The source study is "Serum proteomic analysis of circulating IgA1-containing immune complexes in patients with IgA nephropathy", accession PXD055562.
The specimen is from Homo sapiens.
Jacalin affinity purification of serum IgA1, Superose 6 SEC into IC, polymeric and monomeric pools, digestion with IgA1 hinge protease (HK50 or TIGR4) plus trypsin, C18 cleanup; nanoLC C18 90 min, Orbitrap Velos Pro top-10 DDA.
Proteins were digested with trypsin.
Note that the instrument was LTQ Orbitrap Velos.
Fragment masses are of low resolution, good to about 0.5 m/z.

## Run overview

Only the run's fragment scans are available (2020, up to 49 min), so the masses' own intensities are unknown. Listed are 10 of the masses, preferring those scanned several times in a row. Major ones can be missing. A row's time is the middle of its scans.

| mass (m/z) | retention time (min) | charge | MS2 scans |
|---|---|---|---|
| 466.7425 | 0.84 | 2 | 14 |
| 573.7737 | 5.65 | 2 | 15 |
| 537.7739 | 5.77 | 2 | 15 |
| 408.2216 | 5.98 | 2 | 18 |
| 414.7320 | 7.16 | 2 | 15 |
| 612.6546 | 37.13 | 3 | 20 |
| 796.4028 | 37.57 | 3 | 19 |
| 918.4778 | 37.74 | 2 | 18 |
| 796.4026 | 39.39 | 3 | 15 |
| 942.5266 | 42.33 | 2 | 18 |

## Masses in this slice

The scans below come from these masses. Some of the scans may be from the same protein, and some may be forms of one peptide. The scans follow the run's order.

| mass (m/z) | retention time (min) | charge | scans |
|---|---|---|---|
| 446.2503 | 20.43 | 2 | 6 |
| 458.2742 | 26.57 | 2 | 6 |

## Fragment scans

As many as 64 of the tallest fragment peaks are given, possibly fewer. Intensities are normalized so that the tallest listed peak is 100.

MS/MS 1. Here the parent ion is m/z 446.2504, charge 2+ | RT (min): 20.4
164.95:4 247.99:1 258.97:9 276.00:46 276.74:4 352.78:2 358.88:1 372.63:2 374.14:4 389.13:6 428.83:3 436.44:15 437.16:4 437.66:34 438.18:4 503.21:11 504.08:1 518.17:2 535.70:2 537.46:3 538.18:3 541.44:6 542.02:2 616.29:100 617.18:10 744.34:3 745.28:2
Assignments: 374.14 is y4, 503.21 is y5 +E, 616.29 is y6 +L, 744.34 is y7 +Q, 372.63 is y7²⁺, 276.00 is b2 +FQ, 389.13 is b3 +L, 518.17 is b4 +E, 745.28 is b7 +GGL, 258.97 is b2-NH3, 437.16 is prec-H2O²⁺, 504.08 is y5 iso1, 617.18 is y6 iso1
Peptide matches: {"FQLEGGLK": "99%"}
Source protein: Alpha-2-macroglobulin (A2M, P01023)

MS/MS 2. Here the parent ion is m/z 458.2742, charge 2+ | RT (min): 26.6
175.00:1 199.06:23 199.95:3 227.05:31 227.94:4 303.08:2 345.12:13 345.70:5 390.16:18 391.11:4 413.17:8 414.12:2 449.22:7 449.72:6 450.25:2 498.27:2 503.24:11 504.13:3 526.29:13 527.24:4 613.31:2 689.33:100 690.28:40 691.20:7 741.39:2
Assignments: 175.00 is y1 +R, 303.08 is y2 +Q, 390.16 is y3 +S, 503.24 is y4 +L, 689.33 is y5 +W, 345.12 is y5²⁺, 227.05 is b2 +LI, 413.17 is b3 +W, 526.29 is b4 +L, 613.31 is b5 +S, 741.39 is b6 +Q, 199.06 is a2, 498.27 is a4, 449.22 is prec-H2O²⁺, 391.11 is y3 iso1, 414.12 is b3 iso1, 504.13 is y4 iso1, 527.24 is b4 iso1, 690.28 is y5 iso1
Peptide matches: {"LIWLSQR": "99%"}
Source protein: Alpha-2-macroglobulin (A2M, P01023)

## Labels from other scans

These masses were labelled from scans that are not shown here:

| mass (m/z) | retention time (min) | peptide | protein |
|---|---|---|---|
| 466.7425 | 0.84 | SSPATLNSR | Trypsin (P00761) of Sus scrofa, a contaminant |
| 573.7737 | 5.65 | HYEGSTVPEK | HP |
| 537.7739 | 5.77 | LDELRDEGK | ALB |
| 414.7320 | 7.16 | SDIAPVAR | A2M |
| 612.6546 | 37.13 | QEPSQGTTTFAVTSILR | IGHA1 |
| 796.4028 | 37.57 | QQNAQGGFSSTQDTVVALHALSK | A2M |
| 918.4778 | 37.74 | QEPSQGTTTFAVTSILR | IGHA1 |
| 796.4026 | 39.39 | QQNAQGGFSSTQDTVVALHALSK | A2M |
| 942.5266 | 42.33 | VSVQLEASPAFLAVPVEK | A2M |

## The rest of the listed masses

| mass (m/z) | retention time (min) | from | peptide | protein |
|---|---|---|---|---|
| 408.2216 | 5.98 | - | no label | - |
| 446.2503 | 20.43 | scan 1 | FQLEGGLK | A2M |
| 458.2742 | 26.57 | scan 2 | LIWLSQR | A2M |

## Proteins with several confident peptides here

- Scans 1 and 2: 2 peptides of Alpha-2-macroglobulin (A2M, P01023). These scans cover residues 181-188 and 1067-1073 of its 1474 residues.